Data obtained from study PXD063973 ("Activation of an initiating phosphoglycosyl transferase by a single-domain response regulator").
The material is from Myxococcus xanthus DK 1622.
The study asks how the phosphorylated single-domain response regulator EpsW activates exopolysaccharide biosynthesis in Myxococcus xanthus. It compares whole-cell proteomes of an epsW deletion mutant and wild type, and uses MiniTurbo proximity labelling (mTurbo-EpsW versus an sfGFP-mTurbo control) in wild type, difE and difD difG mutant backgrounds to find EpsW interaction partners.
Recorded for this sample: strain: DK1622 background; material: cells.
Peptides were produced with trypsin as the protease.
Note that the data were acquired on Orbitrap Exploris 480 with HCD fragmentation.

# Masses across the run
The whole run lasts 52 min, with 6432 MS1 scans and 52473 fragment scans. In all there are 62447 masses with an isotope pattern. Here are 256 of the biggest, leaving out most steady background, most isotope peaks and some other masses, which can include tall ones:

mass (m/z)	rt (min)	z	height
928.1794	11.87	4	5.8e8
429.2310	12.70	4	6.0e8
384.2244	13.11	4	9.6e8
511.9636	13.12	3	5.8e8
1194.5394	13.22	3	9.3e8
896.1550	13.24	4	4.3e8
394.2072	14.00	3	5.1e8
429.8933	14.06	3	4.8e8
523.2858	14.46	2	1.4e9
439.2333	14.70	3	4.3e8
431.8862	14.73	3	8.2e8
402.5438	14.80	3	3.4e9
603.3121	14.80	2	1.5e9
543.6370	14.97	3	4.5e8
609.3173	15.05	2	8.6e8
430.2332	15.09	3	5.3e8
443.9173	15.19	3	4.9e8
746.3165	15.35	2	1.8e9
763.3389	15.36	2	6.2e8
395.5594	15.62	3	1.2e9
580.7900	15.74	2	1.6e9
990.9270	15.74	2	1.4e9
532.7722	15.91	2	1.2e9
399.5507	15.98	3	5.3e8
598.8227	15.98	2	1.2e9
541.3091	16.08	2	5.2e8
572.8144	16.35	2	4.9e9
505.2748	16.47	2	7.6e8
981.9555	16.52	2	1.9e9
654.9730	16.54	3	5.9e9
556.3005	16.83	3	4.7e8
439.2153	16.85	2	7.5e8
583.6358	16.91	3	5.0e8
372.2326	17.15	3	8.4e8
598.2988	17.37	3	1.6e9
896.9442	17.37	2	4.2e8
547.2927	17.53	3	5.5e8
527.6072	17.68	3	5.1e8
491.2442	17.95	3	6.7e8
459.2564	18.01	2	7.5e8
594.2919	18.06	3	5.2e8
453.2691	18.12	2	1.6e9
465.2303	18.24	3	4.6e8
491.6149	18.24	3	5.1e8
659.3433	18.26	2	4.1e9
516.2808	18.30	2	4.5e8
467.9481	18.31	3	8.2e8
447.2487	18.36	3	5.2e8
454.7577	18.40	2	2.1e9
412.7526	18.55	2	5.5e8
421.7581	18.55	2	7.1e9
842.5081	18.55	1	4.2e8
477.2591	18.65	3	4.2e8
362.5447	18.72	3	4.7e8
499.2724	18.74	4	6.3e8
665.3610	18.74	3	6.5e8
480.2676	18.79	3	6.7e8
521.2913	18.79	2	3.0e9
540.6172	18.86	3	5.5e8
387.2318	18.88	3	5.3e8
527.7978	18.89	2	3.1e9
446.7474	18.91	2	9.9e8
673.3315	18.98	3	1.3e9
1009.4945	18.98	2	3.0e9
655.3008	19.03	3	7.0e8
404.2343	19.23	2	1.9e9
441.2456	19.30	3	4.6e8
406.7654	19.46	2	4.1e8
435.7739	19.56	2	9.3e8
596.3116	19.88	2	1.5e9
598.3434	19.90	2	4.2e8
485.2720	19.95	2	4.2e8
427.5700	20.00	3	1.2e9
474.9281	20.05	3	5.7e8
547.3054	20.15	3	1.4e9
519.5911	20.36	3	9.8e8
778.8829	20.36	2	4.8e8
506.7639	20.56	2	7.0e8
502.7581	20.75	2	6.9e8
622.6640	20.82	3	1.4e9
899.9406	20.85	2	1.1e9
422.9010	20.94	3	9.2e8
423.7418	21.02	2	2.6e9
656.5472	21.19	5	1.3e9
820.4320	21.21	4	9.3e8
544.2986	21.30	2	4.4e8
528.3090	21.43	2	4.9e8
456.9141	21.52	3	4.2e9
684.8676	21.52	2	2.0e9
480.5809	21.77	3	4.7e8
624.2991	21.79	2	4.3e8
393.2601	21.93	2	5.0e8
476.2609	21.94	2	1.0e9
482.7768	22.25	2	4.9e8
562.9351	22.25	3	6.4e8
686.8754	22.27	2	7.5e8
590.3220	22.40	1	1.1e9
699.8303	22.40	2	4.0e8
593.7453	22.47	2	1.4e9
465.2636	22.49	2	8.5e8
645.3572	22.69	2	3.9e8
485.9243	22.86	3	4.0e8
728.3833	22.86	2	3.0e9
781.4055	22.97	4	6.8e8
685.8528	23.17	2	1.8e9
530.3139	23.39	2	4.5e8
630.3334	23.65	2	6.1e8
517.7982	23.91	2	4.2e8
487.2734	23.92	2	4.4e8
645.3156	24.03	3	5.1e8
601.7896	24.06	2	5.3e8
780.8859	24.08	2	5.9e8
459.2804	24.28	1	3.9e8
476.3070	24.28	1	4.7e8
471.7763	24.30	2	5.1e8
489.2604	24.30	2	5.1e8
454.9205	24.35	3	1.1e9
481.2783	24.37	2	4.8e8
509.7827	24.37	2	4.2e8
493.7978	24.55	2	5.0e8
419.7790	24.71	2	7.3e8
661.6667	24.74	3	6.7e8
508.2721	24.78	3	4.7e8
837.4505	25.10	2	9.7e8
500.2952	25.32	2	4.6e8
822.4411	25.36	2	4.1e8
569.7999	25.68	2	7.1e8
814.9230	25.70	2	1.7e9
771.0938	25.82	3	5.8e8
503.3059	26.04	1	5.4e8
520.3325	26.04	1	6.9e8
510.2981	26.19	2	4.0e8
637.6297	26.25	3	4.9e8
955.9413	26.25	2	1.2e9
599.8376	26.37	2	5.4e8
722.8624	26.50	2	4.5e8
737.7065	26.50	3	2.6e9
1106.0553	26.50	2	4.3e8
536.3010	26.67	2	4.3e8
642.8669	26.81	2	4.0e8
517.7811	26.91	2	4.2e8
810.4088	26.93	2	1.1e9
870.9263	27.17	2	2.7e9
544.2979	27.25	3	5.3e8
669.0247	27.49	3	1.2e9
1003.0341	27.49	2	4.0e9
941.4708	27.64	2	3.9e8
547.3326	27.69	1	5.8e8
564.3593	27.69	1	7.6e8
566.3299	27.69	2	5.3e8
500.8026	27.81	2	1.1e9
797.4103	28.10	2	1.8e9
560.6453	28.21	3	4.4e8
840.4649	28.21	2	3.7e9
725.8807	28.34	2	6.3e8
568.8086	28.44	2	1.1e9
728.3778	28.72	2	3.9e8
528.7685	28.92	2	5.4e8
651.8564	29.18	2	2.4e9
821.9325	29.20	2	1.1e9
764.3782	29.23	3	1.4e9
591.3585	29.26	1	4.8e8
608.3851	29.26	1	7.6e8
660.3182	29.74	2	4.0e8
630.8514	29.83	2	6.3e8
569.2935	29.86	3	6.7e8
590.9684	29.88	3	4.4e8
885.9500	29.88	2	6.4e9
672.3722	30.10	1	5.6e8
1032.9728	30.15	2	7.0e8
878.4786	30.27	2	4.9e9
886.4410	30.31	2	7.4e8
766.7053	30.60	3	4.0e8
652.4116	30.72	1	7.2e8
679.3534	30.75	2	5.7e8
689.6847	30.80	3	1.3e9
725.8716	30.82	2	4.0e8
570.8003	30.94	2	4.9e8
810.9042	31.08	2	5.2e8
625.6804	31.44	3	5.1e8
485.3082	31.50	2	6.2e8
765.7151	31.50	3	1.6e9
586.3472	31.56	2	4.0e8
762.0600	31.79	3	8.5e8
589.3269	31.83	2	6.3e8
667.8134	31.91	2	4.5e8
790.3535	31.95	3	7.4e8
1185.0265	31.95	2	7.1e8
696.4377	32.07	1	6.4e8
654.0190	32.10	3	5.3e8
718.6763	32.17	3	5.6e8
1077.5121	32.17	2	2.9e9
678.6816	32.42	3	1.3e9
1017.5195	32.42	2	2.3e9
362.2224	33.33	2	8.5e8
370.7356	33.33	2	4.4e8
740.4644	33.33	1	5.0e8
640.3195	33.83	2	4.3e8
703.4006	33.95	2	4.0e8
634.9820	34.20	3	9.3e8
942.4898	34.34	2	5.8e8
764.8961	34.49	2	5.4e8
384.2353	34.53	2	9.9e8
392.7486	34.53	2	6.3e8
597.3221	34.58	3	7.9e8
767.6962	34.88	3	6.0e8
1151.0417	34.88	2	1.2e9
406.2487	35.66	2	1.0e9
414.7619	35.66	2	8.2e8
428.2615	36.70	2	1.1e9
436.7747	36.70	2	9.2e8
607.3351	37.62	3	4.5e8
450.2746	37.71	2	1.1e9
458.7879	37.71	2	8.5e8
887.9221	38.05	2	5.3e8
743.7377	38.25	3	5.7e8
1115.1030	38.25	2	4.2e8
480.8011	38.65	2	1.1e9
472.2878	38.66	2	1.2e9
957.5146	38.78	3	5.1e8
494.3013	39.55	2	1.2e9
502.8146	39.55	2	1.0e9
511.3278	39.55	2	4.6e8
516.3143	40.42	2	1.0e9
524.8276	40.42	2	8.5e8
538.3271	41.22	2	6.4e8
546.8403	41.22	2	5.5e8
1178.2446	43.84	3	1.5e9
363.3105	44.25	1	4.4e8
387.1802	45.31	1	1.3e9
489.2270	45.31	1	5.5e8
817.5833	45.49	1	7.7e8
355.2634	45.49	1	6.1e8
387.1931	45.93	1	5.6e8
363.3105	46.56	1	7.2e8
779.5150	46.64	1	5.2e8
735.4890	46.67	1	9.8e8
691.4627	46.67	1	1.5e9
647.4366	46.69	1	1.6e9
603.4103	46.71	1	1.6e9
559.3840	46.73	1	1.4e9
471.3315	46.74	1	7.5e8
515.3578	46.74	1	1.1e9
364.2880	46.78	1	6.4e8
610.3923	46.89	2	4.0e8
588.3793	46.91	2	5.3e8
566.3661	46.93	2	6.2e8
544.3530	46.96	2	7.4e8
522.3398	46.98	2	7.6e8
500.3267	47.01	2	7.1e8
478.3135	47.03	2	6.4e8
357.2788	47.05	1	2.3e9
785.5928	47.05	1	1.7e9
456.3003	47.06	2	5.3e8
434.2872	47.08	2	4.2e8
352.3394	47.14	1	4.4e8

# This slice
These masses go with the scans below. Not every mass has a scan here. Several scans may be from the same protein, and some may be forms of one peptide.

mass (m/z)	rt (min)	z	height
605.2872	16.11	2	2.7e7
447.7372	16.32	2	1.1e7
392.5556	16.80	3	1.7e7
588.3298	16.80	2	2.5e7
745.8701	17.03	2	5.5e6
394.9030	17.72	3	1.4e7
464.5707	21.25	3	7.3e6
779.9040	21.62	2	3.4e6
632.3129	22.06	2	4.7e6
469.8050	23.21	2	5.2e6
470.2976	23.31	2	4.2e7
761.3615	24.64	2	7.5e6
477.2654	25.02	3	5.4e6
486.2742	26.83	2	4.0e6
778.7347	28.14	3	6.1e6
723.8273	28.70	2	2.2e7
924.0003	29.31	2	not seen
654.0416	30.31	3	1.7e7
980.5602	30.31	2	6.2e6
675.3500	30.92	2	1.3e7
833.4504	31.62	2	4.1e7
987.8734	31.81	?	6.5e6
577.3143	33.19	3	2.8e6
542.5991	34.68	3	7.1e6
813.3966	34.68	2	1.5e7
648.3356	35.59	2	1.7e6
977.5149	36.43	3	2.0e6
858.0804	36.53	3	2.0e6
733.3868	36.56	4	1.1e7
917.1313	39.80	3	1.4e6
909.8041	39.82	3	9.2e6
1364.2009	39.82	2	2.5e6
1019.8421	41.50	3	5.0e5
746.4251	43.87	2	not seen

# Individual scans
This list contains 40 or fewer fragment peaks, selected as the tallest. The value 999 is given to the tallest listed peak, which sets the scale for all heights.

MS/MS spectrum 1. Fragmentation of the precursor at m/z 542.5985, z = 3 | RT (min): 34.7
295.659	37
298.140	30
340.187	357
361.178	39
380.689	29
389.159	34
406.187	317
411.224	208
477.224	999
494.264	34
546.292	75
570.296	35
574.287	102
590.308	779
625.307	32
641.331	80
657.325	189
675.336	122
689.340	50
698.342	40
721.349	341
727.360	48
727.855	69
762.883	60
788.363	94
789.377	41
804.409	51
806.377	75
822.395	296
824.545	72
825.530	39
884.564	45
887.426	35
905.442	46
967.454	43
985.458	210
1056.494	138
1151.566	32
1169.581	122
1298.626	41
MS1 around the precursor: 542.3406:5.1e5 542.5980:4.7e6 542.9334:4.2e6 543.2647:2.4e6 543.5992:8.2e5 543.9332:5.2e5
Suggested sequence: MVPELAYTMLAC[Carbamidomethyl]AR - 0.99
Matched peaks:
y5^2	295.659
internal PEL	340.187
y6^2	361.178
y3-NH3	389.159
y3	406.187
internal PELA	411.224
y4	477.224
b5	570.296
internal PELAY	574.287
y5	590.308
b6	641.331
internal PELAYT	675.336
y12-H2O^2	689.340
y12^2	698.342
y6	721.349
y7	822.395
b8-H2O	887.426
b8	905.442
y8-H2O	967.454
y8	985.458
y9	1056.494
y10-H2O	1151.566
y10	1169.581
y11	1298.626

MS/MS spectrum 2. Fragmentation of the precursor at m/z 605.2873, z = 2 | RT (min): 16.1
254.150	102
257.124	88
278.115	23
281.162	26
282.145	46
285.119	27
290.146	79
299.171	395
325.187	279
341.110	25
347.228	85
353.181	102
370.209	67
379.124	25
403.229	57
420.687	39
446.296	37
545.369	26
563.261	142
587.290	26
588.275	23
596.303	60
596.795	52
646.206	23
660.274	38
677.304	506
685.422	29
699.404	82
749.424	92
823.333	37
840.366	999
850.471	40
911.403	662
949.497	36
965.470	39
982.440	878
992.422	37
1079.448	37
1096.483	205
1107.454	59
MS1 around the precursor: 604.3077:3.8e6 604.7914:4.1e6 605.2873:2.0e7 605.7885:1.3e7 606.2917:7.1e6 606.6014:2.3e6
Suggested sequence: LNAAYNC[Carbamidomethyl]IDR - 0.99
Matched peaks:
internal NAA	257.124
internal YN	278.115
b3-H2O	281.162
b3-NH3	282.145
y2	290.146
b3	299.171
b4-NH3	353.181
b4	370.209
y3	403.229
y6^2	420.687
y4	563.261
y5-NH3	660.274
y5	677.304
y6-NH3	823.333
y6	840.366
y7	911.403
y8	982.440
y9-NH3	1079.448
y9	1096.483

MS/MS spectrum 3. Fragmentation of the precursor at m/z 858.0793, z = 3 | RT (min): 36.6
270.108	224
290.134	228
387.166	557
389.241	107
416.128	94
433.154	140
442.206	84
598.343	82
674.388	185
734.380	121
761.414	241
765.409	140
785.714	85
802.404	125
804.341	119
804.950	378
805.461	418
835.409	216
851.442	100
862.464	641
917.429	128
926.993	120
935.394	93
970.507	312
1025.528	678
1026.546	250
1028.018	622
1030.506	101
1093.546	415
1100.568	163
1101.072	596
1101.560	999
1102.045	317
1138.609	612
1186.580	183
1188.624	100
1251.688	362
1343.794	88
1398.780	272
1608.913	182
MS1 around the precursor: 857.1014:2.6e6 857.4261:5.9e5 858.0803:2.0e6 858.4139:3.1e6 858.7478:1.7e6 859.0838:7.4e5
Suggested sequence: AEWMDSEDPLFILYTSGSTGKPK - 0.99
Matched peaks:
b3	387.166
internal WMD	433.154
y7	674.388
y8	761.414
y15^2	804.950
y9	862.464
y17^2	926.993
y18^2	970.507
y10	1025.528
y19^2	1028.018
y20^2	1093.546
y11	1138.609
y21^2	1186.580
y12	1251.688
y13	1398.780
y15	1608.913

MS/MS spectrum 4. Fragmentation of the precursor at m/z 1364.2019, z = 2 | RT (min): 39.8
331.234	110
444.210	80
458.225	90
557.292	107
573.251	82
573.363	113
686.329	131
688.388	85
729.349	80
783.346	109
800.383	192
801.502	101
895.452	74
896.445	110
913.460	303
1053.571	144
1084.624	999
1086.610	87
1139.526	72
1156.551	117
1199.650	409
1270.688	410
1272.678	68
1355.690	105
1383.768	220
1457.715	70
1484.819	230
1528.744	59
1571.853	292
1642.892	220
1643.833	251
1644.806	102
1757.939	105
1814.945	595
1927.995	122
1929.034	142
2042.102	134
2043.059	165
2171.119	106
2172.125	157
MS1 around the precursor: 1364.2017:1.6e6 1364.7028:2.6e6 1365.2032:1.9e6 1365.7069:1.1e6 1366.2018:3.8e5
Suggested sequence: IASGEVENLGDASTLADPSVLDELLAK - 0.99
Matched peaks:
y3	331.234
b5	458.225
b6	557.292
y5	573.363
b7	686.329
y6	688.388
b8-NH3	783.346
b8	800.383
b9-H2O	895.452
b9-NH3	896.445
b9	913.460
y10	1084.624
b12-NH3	1139.526
b12	1156.551
y11	1199.650
y12	1270.688
parent-NH3^2	1355.690
y13	1383.768
b15	1457.715
y14	1484.819
b16	1528.744
y15	1571.853
y16	1642.892
y17	1757.939
y18	1814.945
y19	1927.995
y21	2171.119
y21 isotope	2172.125

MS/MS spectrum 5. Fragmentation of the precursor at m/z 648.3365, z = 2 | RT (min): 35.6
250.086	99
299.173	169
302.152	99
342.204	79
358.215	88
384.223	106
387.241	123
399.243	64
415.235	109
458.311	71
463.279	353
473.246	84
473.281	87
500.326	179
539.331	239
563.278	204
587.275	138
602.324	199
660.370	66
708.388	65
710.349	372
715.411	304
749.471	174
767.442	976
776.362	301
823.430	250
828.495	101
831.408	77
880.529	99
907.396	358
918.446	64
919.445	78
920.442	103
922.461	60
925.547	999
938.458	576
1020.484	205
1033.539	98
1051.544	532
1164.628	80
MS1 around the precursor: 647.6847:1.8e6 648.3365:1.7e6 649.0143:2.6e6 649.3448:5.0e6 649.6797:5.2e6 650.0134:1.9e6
Suggested sequence: MLIDLFTEASR - 0.99
Matched peaks:
internal LID	342.204
b3	358.215
b4	473.246
y5	563.278
y6	710.349
y7	823.430
y8-H2O	920.442
y8	938.458
y9-H2O	1033.539
y9	1051.544
y10	1164.628
Another precursor seems to contribute: KVSSMQDMIPLLEQVAR, charge 3, m/z 649.01; its peaks: y4 473.281, y5 602.324, y6 715.411, b7 776.362, y7 828.495, b8 907.396, y8 925.547, b9 1020.484

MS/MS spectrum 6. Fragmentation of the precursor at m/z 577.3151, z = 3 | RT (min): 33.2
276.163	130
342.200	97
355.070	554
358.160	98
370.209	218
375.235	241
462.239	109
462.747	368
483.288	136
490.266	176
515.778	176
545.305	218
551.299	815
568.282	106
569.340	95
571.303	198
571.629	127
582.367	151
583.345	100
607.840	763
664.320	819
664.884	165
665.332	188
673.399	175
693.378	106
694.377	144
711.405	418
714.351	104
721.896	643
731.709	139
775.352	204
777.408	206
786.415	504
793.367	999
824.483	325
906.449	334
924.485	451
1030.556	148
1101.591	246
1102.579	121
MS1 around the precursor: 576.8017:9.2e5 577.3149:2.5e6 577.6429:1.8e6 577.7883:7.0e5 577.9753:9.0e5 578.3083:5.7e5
Suggested sequence: unknown

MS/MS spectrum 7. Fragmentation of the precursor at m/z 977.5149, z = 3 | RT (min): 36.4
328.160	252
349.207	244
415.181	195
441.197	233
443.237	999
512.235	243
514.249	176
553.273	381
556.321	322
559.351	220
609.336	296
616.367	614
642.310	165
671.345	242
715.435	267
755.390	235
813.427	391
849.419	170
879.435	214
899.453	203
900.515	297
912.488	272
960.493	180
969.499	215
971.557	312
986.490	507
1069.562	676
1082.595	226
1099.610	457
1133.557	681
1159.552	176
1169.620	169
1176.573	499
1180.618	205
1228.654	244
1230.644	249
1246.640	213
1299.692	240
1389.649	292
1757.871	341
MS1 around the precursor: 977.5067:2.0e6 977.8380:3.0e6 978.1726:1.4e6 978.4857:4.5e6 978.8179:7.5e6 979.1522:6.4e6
Suggested sequence: LGTAEVESALVAHEAVAEAAVVGFPHDLK - 0.60; or something unlisted - 0.40
Matched peaks:
y5	609.336
y7	813.427
y8	912.488
b20^2	960.493
y10	1082.595
y23^2	1180.618
Another precursor seems to contribute: AQQPQPQAANAAPLDDALFSDLDLPGNR, charge 3, m/z 978.48; its peaks: b3 328.160, y4 443.237, b5 553.273, y5 556.321, y6 671.345, b8 849.419, y8 899.453, y9 986.490, y10 1133.557, b12 1176.573, y11 1246.640, y16 1757.871

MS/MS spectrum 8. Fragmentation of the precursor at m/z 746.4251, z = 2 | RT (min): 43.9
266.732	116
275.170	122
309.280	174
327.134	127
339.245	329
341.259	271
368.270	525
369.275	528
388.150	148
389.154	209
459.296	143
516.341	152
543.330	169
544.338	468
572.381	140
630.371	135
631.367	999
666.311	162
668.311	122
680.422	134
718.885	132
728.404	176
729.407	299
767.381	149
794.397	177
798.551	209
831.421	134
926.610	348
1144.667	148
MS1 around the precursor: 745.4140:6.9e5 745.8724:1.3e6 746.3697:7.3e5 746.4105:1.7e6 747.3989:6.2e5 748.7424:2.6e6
Suggested sequence: unidentified

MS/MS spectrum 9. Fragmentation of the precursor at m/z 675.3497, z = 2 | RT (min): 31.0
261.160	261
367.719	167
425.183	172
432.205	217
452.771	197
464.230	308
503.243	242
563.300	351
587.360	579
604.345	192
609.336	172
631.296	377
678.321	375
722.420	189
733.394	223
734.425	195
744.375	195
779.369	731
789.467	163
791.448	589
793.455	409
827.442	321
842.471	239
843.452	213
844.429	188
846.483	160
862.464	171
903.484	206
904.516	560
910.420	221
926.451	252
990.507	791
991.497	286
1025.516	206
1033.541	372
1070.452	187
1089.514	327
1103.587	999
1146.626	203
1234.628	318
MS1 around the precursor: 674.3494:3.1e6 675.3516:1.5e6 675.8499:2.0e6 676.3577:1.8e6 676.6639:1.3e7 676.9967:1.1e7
Suggested sequence: unassigned
Some peaks fit a peptide that may have been co-isolated: STVLHALAC[Carbamidomethyl]C[Carbamidomethyl]MTDVTGMR, charge 3, m/z 674.98; its peaks: y4 464.230, y5 563.300, b6 609.336, y6 678.321, b7 722.420, y7 779.369, b8 793.455

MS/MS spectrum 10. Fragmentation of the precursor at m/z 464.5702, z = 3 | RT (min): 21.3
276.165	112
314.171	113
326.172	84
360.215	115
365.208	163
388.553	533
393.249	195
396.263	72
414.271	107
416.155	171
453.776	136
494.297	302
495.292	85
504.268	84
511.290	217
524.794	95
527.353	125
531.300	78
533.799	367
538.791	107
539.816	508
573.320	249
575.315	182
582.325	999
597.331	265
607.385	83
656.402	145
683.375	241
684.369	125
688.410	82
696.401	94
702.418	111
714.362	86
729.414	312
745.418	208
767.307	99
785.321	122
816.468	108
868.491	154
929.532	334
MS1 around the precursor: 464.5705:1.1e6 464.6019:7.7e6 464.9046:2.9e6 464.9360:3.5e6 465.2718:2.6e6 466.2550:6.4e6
Suggested sequence: DYHPAGGSLTFVK - 0.85; or something unlisted - 0.15
Matched peaks:
y3	393.249
b3	416.155
y4	494.297
y5	607.385
b8-H2O	767.307
b8	785.321

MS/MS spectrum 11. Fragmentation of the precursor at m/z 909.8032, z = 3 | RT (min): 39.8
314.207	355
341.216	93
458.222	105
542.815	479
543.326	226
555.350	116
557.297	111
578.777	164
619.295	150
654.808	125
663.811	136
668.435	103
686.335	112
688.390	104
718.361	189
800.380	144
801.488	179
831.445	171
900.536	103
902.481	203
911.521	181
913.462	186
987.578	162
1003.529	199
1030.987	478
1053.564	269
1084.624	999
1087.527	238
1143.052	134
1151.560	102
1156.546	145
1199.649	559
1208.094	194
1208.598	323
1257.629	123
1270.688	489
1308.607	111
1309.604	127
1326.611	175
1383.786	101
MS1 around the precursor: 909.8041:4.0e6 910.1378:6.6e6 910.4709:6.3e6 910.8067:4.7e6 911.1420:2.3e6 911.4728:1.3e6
The same neutral mass as scan 4, in a different charge state and at about the same time. The peaks in common include that scan's b8, b9, b12, y6, y10, y11, y12 and y13.
Suggested sequence: IASGEVENLGDASTLADPSVLDELLAK - 0.99
Matched peaks:
y3-NH3	314.207
b5	458.222
y10^2	542.815
y5-H2O	555.350
b6	557.297
b7	686.335
y6	688.390
b8	800.380
y8	900.536
b9	913.462
y9	987.578
y10	1084.624
b12	1156.546
y11	1199.649
y12	1270.688
b14-H2O	1326.611
y13	1383.786

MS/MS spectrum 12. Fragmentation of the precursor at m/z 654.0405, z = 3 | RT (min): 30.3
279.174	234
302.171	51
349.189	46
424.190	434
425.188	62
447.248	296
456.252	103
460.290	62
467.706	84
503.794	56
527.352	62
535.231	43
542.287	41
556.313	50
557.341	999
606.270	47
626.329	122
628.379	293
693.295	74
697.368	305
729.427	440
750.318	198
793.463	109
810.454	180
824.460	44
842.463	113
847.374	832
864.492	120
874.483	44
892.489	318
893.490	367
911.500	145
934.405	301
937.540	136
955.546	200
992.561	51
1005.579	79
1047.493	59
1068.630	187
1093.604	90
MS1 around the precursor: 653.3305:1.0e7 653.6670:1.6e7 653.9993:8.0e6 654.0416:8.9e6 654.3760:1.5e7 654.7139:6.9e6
Suggested sequence: VVDDLKATILYTAPTALR - 0.99
Matched peaks:
y5^2	279.174
y4	460.290
b5	542.287
y5	557.341
y6	628.379
y7	729.427
b8-H2O	824.460
b8	842.463
y8-H2O	874.483
y8	892.489
b9-H2O	937.540
b9	955.546
y9	1005.579
b10	1068.630
Another precursor seems to contribute: HVFELALTLSPGSAEC[Carbamidomethyl]AR, charge 3, m/z 653.33; its peaks: y4 535.231, y5 606.270, b5 626.329, y6 693.295, b6 697.368, y7 750.318, b7 810.454, y8 847.374, b8 911.500, y9 934.405, y10 1047.493

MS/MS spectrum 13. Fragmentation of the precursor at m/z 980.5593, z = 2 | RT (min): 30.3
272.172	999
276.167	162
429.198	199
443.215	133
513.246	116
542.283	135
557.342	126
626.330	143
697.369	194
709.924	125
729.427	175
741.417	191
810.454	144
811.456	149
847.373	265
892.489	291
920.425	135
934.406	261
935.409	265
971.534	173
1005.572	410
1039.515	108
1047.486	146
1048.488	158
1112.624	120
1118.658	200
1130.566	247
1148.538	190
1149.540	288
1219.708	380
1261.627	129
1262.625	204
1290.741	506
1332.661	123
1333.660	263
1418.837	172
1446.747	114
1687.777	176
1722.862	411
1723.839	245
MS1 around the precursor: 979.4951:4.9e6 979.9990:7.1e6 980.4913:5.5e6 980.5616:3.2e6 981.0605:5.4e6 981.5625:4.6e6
The same neutral mass as scan 12, at another charge and at about the same time. Shared peaks include scan 12's b5, y5, y7, y8 and y9.
Suggested sequence: VVDDLKATILYTAPTALR - 0.99
Matched peaks:
b4	429.198
internal VDDL	443.215
b5	542.283
y5	557.342
y13^2	709.924
y7	729.427
b7	741.417
y8	892.489
y9	1005.572
y10	1118.658
y11	1219.708
y12	1290.741
y13	1418.837
Another precursor seems to contribute: HVFELALTLSPGSAEC[Carbamidomethyl]AR, charge 2, m/z 979.49; its peaks: b4 513.246, b5 626.330, b6 697.369, b7 810.454, y8 847.373, y9 934.406, y10 1047.486, y11 1148.538, y12 1261.627, y13 1332.661

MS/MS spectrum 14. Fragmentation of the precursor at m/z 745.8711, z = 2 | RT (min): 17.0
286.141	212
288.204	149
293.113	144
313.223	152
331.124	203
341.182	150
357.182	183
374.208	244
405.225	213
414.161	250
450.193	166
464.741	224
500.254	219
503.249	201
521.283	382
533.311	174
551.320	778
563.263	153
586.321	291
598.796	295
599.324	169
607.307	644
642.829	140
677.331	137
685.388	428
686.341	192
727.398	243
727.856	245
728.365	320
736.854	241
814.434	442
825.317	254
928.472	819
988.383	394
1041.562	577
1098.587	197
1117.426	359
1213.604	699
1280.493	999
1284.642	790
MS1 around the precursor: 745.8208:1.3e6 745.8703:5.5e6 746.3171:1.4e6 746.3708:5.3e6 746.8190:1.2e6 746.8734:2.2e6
Suggested sequence: KIASGEVENLGDAST - 0.99
Matched peaks:
internal GEV	286.141
b3	313.223
internal GDAS	331.124
b9^2	464.741
b10^2	521.283
y6	563.263
b6	586.321
b12-NH3^2	598.796
b12^2	607.307
b13^2	642.829
b14-H2O^2	677.331
b7	685.388
b14^2	686.341
parent-H2O^2	736.854
b8	814.434
b9	928.472
b10	1041.562
b11	1098.587
b12	1213.604
b13	1284.642

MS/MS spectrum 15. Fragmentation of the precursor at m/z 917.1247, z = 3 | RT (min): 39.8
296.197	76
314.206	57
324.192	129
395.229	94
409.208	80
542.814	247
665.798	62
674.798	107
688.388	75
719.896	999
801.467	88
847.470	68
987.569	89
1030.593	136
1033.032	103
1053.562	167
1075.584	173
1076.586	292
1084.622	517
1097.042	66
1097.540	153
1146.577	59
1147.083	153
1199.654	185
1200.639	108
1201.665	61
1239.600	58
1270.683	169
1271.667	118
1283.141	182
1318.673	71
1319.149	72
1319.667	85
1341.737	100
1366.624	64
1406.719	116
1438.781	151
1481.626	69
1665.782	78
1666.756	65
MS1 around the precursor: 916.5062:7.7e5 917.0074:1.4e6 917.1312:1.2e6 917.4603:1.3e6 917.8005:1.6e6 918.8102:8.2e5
Suggested sequence: IASGEVENLGDASTLADPSVLDELLAK plus a sodium ion in place of a proton (+21.982 Da), site not determined - 0.40; or something unlisted - 0.60
Matched peaks:
y3-NH3	314.206
y10^2	542.814
y6	688.388
y7	801.467
y9	987.569
y10	1084.622
y21^2	1097.042
y21^2 isotope	1097.540
y22^2	1146.577
y22^2 isotope	1147.083
y11	1199.654
y24^2	1239.600
y12	1270.683
y25^2	1283.141
y26^2	1318.673
b14	1366.624
b17	1665.782

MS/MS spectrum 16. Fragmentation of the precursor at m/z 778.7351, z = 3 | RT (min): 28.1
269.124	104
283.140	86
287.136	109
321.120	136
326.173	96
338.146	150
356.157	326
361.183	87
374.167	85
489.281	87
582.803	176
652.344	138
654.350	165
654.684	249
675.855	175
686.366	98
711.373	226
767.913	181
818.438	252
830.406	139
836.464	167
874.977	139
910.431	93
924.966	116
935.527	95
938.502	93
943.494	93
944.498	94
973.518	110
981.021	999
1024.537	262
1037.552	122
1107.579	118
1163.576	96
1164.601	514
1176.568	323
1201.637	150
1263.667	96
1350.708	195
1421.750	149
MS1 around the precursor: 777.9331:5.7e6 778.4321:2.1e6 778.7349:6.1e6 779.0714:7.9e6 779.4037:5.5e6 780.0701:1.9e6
Suggested sequence: AGGTSPDLTLASVGGDVALYKGER - 0.99
Matched peaks:
b4-H2O	269.124
b4	287.136
internal PDL	326.173
b5-H2O	356.157
y3	361.183
b5	374.167
y4	489.281
y11^2	582.803
y5	652.344
y13^2	675.855
y14^2	711.373
y15^2	767.913
y16^2	818.438
y7	836.464
y17^2	874.977
y8	935.527
y19^2	981.021
y20^2	1024.537
y10	1107.579
y11	1164.601
y12	1263.667
y13	1350.708
y14	1421.750

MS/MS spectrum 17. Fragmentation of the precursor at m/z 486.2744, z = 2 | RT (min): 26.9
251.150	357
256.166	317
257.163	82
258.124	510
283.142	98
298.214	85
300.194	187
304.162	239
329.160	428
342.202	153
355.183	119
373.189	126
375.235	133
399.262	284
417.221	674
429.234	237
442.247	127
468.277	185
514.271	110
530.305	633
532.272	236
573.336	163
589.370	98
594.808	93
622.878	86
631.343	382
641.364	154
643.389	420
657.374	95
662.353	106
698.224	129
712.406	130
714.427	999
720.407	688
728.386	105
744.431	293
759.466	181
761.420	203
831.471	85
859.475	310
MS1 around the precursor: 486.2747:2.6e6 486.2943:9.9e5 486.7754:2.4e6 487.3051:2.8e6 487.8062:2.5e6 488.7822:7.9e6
Suggested sequence: AWALLGGGAR - 0.90
Matched peaks:
b2	258.124
internal ALL	298.214
b3	329.160
y5	417.221
b4	442.247
y6	530.305
y7	643.389
y8	714.427

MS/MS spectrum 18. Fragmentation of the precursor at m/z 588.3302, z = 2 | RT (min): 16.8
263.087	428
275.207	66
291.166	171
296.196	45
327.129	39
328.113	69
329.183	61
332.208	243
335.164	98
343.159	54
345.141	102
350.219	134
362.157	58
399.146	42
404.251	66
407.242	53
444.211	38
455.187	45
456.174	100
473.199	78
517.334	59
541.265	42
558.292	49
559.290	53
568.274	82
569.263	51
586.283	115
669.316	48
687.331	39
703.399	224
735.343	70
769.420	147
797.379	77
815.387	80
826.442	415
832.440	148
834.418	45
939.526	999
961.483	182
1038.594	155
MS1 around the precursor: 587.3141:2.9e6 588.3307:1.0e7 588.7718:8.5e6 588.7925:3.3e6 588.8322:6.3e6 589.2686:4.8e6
Suggested sequence: HVIGPIATPDR - 0.99
Matched peaks:
b3-H2O	332.208
b3	350.219
b4	407.242
y5	559.290
y7	769.420
y8	826.442
y9	939.526
y10	1038.594

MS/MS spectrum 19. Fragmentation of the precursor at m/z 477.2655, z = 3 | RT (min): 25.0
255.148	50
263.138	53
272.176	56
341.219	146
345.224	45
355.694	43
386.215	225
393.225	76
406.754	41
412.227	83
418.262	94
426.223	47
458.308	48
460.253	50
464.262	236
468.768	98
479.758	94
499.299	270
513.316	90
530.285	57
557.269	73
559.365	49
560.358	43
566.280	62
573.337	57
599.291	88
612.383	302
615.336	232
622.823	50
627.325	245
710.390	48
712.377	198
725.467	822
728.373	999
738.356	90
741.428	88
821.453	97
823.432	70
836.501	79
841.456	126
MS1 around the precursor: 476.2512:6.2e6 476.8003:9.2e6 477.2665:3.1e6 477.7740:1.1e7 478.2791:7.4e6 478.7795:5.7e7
Suggested sequence: SLGLTHGETFVLR - 0.80; or something unlisted - 0.20
Matched peaks:
y8^2	479.758
y9^2	530.285
y11^2	615.336
y7	821.453

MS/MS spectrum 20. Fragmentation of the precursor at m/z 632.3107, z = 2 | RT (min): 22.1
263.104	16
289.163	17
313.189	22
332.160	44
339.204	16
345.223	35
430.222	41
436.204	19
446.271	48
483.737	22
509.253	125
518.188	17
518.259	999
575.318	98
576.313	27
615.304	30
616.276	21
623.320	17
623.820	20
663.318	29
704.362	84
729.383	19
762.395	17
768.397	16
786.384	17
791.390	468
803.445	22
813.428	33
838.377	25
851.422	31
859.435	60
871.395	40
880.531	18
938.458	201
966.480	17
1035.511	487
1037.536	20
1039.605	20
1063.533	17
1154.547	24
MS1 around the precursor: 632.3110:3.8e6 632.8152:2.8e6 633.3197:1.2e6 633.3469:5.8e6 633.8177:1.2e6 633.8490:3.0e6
Suggested sequence: VEPFSEETLGR - 0.90
Matched peaks:
internal PFS	332.160
y3	345.223
y4	446.271
y9-H2O^2	509.253
y9^2	518.259
y5	575.318
y6	704.362
y7	791.390
y8	938.458
y9	1035.511

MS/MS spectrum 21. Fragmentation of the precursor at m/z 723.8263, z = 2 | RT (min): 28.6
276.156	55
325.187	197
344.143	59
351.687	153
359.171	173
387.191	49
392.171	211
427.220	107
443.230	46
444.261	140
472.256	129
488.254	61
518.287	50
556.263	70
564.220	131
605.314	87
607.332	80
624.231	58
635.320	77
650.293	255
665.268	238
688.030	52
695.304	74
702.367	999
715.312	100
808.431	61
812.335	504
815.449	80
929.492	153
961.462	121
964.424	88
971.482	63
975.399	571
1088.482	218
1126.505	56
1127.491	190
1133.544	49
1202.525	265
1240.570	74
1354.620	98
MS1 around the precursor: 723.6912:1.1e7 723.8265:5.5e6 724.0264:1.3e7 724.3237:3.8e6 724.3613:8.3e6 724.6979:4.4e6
Suggested sequence: FPNLYFTGDGC[Carbamidomethyl]R - 0.99
Matched peaks:
internal PNL	325.187
b3	359.171
y3	392.171
a4	444.261
b4	472.256
internal PNLY	488.254
y5	564.220
b5	635.320
y11^2	650.293
y6	665.268
parent-NH3^2	715.312
y7	812.335
y8	975.399
y9	1088.482
y10	1202.525
Another precursor seems to contribute: VEDFTKDEYLNIPSLEEK, charge 3, m/z 723.69; its peaks: y2 276.156, b3 344.143, y5 605.314, y6 702.367, y7 815.449, y8 929.492, b8 964.424, b9 1127.491, b10 1240.570, b11 1354.620

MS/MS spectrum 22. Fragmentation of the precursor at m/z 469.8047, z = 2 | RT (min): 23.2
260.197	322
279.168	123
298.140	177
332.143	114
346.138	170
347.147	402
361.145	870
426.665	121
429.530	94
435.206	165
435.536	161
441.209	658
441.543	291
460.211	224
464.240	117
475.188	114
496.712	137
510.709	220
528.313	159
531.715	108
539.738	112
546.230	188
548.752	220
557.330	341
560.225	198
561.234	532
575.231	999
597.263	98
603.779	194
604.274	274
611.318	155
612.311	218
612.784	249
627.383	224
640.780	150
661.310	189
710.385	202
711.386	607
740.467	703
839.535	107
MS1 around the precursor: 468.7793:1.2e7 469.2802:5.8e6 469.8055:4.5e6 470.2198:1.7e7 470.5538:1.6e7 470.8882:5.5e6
Suggested sequence: VVLVNGLPK - 0.90
Matched peaks:
y5	528.313
y6	627.383
y7	740.467
y8	839.535

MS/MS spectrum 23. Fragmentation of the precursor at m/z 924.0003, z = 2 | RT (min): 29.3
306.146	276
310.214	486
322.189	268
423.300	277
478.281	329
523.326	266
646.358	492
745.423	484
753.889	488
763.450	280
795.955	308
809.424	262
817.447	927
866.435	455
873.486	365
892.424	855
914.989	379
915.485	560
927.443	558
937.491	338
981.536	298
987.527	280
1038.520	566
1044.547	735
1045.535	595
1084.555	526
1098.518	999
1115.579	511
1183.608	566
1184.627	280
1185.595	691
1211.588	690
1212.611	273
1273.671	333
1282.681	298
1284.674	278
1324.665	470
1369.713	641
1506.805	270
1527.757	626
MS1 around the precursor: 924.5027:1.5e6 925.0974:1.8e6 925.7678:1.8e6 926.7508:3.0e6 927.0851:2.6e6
Suggested sequence: IGAVHSVVFAGFSSEALR - 0.90
Matched peaks:
b5	478.281
b7-H2O	646.358
b8-H2O	745.423
y14^2	753.889
b8	763.450
y7	809.424
y8	866.435
parent-H2O^2	914.989
parent-NH3^2	915.485
y9	937.491
b10	981.536
y10	1084.555
y11	1183.608
y12	1282.681
y13	1369.713

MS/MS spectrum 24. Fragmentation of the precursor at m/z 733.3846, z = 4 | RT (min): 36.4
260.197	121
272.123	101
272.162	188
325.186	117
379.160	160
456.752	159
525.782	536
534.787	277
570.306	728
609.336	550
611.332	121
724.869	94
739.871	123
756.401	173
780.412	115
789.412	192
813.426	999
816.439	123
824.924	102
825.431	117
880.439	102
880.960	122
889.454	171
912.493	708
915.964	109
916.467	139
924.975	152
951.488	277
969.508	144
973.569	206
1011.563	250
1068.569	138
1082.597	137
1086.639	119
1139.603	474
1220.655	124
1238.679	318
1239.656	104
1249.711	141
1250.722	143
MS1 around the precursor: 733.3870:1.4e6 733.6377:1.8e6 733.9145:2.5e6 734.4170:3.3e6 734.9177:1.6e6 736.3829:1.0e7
Suggested sequence: LGTAEVESALVAHEAVAEAAVVGFPHDLK - 0.90
Matched peaks:
y2	260.197
internal AEA	272.123
b3	272.162
b4-H2O	325.186
y8^2	456.752
y5	609.336
b15^2	739.871
y6	756.401
b16-H2O^2	780.412
b16^2	789.412
y7	813.426
b17^2	824.924
b17^2 isotope	825.431
b18-H2O^2	880.439
b18^2	889.454
y8	912.493
b19-H2O^2	915.964
b19-H2O^2 isotope	916.467
b19^2	924.975
b20-H2O^2	951.488
y9	1011.563
y10	1082.597

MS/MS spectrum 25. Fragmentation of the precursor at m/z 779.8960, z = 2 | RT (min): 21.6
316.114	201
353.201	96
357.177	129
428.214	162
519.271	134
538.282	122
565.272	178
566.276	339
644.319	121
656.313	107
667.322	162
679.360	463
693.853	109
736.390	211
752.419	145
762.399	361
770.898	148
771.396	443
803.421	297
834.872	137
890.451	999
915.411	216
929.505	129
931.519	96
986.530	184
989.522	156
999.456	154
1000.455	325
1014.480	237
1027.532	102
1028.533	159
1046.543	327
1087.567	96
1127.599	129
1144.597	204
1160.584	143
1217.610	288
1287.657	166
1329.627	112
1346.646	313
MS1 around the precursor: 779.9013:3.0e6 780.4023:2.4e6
Suggested sequence: VIEGNGVSGNLC[Carbamidomethyl]LAR - 0.90
Matched peaks:
y4	519.271
parent-H2O^2	770.898
parent-NH3^2	771.396
y7	803.421
y8	890.451
y9	989.522
y10-H2O	1028.533
y10	1046.543
y11	1160.584
y12	1217.610
y13-NH3	1329.627
y13	1346.646

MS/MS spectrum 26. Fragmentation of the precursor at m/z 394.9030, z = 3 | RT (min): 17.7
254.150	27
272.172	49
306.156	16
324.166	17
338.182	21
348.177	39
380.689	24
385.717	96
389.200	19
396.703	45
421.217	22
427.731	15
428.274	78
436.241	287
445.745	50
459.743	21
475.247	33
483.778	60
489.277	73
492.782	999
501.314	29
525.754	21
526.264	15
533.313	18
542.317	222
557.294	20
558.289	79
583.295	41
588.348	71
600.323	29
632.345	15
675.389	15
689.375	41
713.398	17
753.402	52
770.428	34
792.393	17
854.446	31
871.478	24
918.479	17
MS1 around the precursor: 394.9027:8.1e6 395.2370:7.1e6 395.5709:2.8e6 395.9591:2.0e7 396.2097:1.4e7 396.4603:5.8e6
Suggested sequence: VVLTGLGDRPR - 0.99
Matched peaks:
y2	272.172
y7^2	385.717
y8-NH3^2	427.731
y3	428.274
y8^2	436.241
y9-H2O^2	483.778
y9^2	492.782
y10-H2O^2	533.313
y10^2	542.317
y5-NH3	583.295
y5	600.323
y6	713.398
y7-NH3	753.402
y7	770.428
y8-NH3	854.446
y8	871.478

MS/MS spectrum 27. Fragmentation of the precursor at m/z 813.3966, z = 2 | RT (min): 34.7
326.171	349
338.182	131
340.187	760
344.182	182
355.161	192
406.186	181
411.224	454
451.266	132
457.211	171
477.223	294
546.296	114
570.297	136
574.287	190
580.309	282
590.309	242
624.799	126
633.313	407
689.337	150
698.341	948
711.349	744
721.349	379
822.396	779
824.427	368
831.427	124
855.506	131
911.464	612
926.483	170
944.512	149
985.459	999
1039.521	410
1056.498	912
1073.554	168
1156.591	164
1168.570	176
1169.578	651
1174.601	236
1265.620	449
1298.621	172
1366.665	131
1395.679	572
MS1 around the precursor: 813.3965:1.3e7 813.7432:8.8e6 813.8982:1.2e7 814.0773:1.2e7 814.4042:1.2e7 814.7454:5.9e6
The same neutral mass as scan 1, at another charge and at about the same time. Recurring here: scan 1's y5, y6, y7, y8, y9, y10, y11 and y12^2.
Suggested sequence: MVPELAYTMLAC[Carbamidomethyl]AR - 0.99
Matched peaks:
internal VPE	326.171
internal PEL	340.187
y3	406.186
internal PELA	411.224
b4	457.211
y4	477.223
b5	570.297
internal PELAY	574.287
y5	590.309
y12-H2O^2	689.337
y12^2	698.341
y6	721.349
y7	822.396
y8	985.459
y9	1056.498
y10	1169.578
y11	1298.621
y12	1395.679

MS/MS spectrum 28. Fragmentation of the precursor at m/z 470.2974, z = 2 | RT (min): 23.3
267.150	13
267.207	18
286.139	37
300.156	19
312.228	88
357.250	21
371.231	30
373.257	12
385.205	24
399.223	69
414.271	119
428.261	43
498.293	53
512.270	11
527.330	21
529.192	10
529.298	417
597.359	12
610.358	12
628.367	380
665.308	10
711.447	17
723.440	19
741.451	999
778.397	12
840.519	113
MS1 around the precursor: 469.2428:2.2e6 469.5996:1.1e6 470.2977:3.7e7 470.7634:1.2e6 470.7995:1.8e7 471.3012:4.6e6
Relative to scan 22, the neutral mass is about 0.99 Da heavier. Moved by the same mass: scan 22's y5 to 529.298, y6 to 628.367, y7 to 741.451, y8 to 840.519.
Suggested sequence: VVLVN[Deamidated]GLPK - 0.99
Matched peaks:
internal N[Deamidated]GL	286.139
b3	312.228
y3	357.250
y7^2	371.231
y4	414.271
y5-NH3	512.270
y5	529.298
y6	628.367
y7	741.451
y8	840.519

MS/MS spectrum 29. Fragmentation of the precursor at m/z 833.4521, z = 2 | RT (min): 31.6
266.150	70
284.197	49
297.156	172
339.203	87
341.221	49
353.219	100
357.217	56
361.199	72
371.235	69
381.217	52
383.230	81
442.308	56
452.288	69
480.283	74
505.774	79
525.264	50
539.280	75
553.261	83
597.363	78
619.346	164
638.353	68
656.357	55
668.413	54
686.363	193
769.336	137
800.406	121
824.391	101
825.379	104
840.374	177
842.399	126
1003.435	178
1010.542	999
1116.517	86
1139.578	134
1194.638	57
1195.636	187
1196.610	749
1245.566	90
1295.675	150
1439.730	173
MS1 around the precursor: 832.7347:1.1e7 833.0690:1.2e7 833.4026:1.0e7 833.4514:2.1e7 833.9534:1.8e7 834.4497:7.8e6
Suggested sequence: LLGSVGEPINPEVWR - 0.99
Matched peaks:
b3	284.197
b4-H2O	353.219
internal LGSV	357.217
y2	361.199
b5-H2O	452.288
y8^2	505.774
b7-H2O	638.353
b7	656.357
y5	686.363
y6	800.406
y8	1010.542
y9	1139.578
y10	1196.610
y11	1295.675
y13	1439.730
Another precursor seems to contribute: EVNTGNNLPAQIELYATDGDAYK, charge 3, m/z 832.73; its peaks: y5 553.261, y7 769.336, y8 840.374, b8 842.399, y9 1003.435, y10 1116.517, y11 1245.566

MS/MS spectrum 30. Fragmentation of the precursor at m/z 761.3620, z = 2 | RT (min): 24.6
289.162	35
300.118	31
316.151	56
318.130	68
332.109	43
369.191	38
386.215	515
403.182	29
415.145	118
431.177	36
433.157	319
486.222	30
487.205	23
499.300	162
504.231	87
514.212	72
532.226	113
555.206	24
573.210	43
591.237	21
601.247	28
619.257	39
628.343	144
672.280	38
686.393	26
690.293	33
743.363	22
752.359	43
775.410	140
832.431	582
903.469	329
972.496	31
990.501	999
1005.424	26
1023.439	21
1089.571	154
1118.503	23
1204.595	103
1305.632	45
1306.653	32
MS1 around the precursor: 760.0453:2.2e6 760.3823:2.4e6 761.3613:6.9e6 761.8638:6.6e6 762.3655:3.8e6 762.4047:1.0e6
Suggested sequence: TDTDVSAGFELPGGR - 0.99
Matched peaks:
y3	289.162
b3-H2O	300.118
internal TDV	316.151
b3	318.130
internal DTD	332.109
y4-NH3	369.191
y4	386.215
internal TDVS	403.182
b4-H2O	415.145
internal DTDV	431.177
b4	433.157
y5	499.300
a5	504.231
b5-H2O	514.212
b5	532.226
b6-H2O	601.247
b6	619.257
y6	628.343
b7-H2O	672.280
b7	690.293
parent-H2O^2	752.359
y7	775.410
y8	832.431
y9	903.469
y10-H2O	972.496
y10	990.501
b10-H2O	1005.424
y11	1089.571
b11-H2O	1118.503
y12	1204.595

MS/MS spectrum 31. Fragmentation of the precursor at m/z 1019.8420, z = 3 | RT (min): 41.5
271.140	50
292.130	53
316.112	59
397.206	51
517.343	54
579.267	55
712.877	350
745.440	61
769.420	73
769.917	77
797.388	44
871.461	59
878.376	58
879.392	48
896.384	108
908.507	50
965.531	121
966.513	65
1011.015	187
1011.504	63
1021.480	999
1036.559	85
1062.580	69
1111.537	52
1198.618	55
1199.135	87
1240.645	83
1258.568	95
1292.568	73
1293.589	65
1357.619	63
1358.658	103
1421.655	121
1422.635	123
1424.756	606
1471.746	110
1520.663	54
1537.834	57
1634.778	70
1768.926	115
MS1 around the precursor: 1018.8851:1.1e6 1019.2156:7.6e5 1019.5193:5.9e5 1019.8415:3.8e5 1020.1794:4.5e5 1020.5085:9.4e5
Suggested sequence: FSGVGMSETPIADEVLPSGFAGYVELSVAK - 0.90
Matched peaks:
b3	292.130
internal PIAD	397.206
y5	517.343
b6	579.267
y14^2	712.877
y7	745.440
y15^2	769.420
y15^2 isotope	769.917
b9-H2O	878.376
b9	896.384
y8	908.507
y9	965.531
y10	1036.559
y12	1240.645
b13	1292.568
y14	1424.756
y15	1537.834

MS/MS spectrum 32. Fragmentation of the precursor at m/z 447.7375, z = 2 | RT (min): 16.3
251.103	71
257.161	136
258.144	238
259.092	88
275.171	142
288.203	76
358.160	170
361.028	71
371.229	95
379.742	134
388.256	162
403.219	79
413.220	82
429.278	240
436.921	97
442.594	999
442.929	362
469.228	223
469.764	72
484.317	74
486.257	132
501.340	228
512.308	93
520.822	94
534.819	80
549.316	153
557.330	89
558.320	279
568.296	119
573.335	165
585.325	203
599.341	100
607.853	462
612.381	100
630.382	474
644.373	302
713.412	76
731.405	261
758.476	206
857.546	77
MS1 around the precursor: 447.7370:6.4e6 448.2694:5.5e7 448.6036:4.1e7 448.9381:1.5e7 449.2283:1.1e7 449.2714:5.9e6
Suggested sequence: YSAGVELR - 0.90
Matched peaks:
b2	251.103
y2	288.203
y5	573.335
y6	644.373
y7	731.405
Another precursor seems to contribute: KVEEVKELLQK, charge 3, m/z 448.27; its peaks: y2 275.171, y3 388.256, b4 486.257, y4 501.340, b5 585.325, y5 630.382, y6 758.476, y7 857.546

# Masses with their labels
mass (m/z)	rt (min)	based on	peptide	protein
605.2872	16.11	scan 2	LNAAYNC[Carbamidomethyl]IDR	acsA
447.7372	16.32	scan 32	YSAGVELR	Uncharacterized protein (Q1CXK5)
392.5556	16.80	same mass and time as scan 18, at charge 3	HVIGPIATPDR	acsA
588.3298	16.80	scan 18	HVIGPIATPDR	acsA
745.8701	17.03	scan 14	KIASGEVENLGDAST	acsA
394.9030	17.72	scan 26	VVLTGLGDRPR	Uncharacterized protein (Q1CXK5)
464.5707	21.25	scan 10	DYHPAGGSLTFVK	Uncharacterized protein (Q1CXK5)
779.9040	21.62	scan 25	VIEGNGVSGNLC[Carbamidomethyl]LAR	acsA
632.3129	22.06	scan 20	VEPFSEETLGR	Uncharacterized protein (Q1CXK5)
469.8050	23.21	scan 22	VVLVNGLPK	acsA
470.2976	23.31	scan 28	VVLVN[Deamidated]GLPK	acsA
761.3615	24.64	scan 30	TDTDVSAGFELPGGR	Uncharacterized protein (Q1CXK5)
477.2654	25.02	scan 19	SLGLTHGETFVLR (uncertain)	Uncharacterized protein (Q1CXK5), if the peptide is right
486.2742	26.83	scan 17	AWALLGGGAR	Uncharacterized protein (Q1CXK5)
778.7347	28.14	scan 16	AGGTSPDLTLASVGGDVALYKGER	Uncharacterized protein (Q1CXK5)
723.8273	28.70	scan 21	FPNLYFTGDGC[Carbamidomethyl]R	acsA
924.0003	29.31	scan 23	IGAVHSVVFAGFSSEALR	acsA
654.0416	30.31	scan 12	VVDDLKATILYTAPTALR	acsA
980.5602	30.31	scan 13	VVDDLKATILYTAPTALR	acsA
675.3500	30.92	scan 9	not assigned	-
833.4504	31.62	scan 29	LLGSVGEPINPEVWR	acsA
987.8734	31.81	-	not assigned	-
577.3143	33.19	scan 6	not assigned	-
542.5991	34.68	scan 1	MVPELAYTMLAC[Carbamidomethyl]AR	acsA
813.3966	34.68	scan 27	MVPELAYTMLAC[Carbamidomethyl]AR	acsA
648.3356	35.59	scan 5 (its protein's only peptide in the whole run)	MLIDLFTEASR	holB (rests on one peptide)
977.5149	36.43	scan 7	LGTAEVESALVAHEAVAEAAVVGFPHDLK (uncertain)	acsA, if the peptide is right
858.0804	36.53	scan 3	AEWMDSEDPLFILYTSGSTGKPK	acsA
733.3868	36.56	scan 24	LGTAEVESALVAHEAVAEAAVVGFPHDLK	acsA
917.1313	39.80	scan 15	IASGEVENLGDASTLADPSVLDELLAK with a sodium ion in place of a proton (+21.982 Da); the site is not settled (only a guess)	acsA, if the peptide is right
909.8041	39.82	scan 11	IASGEVENLGDASTLADPSVLDELLAK	acsA
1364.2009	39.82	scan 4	IASGEVENLGDASTLADPSVLDELLAK	acsA
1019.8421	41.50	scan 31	FSGVGMSETPIADEVLPSGFAGYVELSVAK	Uncharacterized protein (Q1CXK5)
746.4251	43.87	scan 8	not assigned	-

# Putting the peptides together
- Scans 1, 2, 3, 4, 11, 12, 13, 14, 18, 21, 22, 23, 24, 25, 27, 28 and 29: 13 peptides of Acetyl-coenzyme A synthetase (acsA, Q1D030). These scans cover residues 76-85, 142-173, 249-271, 344-361, 381-395, 454-468, 492-503, 527-555, 587-606 and 619-646 of its 654 residues. Scans 7 and 15 may belong here too.
- Scans 10, 16, 17, 20, 26, 30, 31 and 32: 8 peptides of Uncharacterized protein (MXAN_6751, Q1CXK5). These scans cover residues 161-171, 185-197, 250-273, 276-285, 339-368, 390-404 and 411-429 of its 470 residues. Scan 19 may belong here too.